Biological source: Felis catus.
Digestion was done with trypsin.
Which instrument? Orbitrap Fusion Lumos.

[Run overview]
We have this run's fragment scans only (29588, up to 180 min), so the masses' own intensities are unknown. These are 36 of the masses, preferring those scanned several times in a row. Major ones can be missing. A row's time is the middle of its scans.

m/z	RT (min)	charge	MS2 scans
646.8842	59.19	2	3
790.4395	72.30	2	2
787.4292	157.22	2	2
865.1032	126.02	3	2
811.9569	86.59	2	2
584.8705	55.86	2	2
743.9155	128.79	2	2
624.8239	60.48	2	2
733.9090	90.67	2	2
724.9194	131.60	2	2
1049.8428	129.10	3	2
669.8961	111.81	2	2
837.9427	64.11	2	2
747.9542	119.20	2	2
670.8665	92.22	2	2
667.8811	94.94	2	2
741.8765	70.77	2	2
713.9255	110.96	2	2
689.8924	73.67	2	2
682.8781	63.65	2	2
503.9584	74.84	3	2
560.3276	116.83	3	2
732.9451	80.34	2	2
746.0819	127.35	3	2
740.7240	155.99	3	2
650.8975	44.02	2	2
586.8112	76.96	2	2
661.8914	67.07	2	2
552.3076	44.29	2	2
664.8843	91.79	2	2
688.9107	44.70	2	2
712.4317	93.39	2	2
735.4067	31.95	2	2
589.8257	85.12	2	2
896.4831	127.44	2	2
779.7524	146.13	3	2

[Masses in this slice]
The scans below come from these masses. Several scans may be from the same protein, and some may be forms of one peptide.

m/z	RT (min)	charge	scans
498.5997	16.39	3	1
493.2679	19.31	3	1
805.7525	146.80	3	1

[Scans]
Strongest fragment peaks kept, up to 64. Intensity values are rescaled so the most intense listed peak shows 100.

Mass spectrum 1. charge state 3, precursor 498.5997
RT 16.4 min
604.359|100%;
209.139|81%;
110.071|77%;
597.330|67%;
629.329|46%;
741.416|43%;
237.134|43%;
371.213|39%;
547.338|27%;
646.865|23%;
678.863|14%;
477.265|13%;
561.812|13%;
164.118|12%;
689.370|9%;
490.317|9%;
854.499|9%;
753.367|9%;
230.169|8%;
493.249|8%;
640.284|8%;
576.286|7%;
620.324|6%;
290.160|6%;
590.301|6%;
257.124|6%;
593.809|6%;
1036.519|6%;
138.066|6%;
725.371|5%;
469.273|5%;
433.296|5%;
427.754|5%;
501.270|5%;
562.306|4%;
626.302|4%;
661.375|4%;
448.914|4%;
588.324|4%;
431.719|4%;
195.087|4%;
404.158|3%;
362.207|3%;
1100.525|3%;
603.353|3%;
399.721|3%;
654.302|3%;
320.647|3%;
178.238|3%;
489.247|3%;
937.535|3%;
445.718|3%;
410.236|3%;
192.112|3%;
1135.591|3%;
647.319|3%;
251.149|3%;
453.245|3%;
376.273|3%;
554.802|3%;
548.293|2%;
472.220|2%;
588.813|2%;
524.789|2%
Peptide call: HVAGQM[Oxidation]LHGGGGK[TMT6plex]
Conf.: near certain
Next best: none close
Protein: Choline/carnitine acyltransferase domain-containing protein (CRAT, A0ABI7XV32)
Fragment matches: [(110.071, "H immonium"), (195.087, "internal HG"), (209.139, "a2"), (230.169, "tag ion"), (237.134, "b2"), (251.149, "internal LH"), (257.124, "internal AGQ"), (290.160, "b3-H2O"), (320.647, "b6 2+"), (371.213, "y6 2+"), (376.273, "y1"), (404.158, "internal AGQM[Oxidation]"), (427.754, "y7 2+"), (433.296, "y2"), (445.718, "b8 2+"), (469.273, "y8-CH4SO 2+"), (477.265, "p-CH4SO 3+"), (490.317, "y3"), (493.249, "b5"), (501.270, "y8 2+"), (547.338, "y4"), (561.812, "y10-CH4SO 2+"), (576.286, "b6-CH4SO"), (593.809, "y10 2+"), (597.330, "y11-CH4SO 2+"), (604.359, "y5"), (629.329, "y11 2+"), (640.284, "b6"), (646.865, "y12-CH4SO 2+"), (678.863, "y12 2+"), (689.370, "b7-CH4SO"), (725.371, "a7"), (741.416, "y6"), (753.367, "b7"), (854.499, "y7"), (937.535, "y8-CH4SO")]

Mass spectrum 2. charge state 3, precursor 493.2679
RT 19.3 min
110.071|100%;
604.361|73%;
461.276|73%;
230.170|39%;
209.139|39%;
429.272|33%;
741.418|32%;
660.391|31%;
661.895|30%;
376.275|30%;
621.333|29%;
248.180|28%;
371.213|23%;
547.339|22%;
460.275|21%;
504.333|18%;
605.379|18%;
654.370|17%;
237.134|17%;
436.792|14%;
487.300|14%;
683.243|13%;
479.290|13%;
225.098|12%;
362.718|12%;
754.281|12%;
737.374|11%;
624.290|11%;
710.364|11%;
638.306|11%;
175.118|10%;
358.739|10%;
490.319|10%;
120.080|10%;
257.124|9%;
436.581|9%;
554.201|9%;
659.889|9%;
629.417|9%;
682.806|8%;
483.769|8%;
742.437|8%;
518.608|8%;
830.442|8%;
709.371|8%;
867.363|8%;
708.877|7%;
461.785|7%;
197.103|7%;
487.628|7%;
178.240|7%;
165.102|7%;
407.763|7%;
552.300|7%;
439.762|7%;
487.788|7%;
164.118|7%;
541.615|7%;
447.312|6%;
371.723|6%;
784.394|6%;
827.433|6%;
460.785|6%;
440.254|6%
Relative to scan 1, this peptide measures about 16.00 Da lighter. The peaks in common include that scan's b2, y1, y3, y4, y5, y6 and y6 2+. Shifted by that mass, divided by the ion's charge: scan 1's b6 to 624.290, b7 to 737.374, y11 2+ to 621.333.
Peptide call: HVAGQMLHGGGGK[TMT6plex]
Conf.: near certain
Next best: none close
Protein: Choline/carnitine acyltransferase domain-containing protein (CRAT, A0ABI7XV32)
Fragment matches: [(110.071, "H immonium"), (209.139, "a2"), (230.170, "tag ion"), (237.134, "b2"), (257.124, "internal AGQ"), (371.213, "y6 2+"), (376.275, "y1"), (490.319, "y3"), (547.339, "y4"), (604.361, "y5"), (621.333, "y11 2+"), (624.290, "b6"), (737.374, "b7"), (741.418, "y6")]

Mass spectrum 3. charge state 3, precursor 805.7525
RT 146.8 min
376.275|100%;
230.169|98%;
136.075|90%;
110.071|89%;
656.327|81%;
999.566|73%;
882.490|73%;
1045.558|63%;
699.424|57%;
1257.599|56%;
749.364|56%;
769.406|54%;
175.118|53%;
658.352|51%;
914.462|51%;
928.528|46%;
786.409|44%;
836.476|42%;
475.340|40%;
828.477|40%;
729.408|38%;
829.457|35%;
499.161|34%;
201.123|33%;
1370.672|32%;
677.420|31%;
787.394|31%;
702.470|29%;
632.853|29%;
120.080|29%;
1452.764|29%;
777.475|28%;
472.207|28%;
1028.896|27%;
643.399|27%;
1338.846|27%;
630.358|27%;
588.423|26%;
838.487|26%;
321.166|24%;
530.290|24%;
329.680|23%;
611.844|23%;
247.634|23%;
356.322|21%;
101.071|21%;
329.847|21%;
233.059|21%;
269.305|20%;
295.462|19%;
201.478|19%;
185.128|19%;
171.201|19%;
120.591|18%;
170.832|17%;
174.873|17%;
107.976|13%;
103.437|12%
Peptide call: [TMT6plex]-WNQQQLDDLYLIAIC[Carbamidomethyl]HR
Conf.: near certain
Next best: none close
Protein: m7GpppX diphosphatase (ST3GAL4, A0ABI7Z2D5)
Fragment matches: [(101.071, "Q immonium"), (110.071, "H immonium"), (136.075, "Y immonium"), (175.118, "y1"), (230.169, "tag ion"), (472.207, "y3"), (530.290, "b2"), (630.358, "a3"), (656.327, "y5"), (658.352, "b3"), (769.406, "y6"), (786.409, "b4"), (882.490, "y7"), (914.462, "b5"), (1045.558, "y8"), (1257.599, "b8"), (1370.672, "b9")]

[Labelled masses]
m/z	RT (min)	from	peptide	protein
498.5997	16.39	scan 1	HVAGQM[Oxidation]LHGGGGK[TMT6plex]	CRAT
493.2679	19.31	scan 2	HVAGQMLHGGGGK[TMT6plex]	CRAT
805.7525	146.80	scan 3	[TMT6plex]-WNQQQLDDLYLIAIC[Carbamidomethyl]HR	ST3GAL4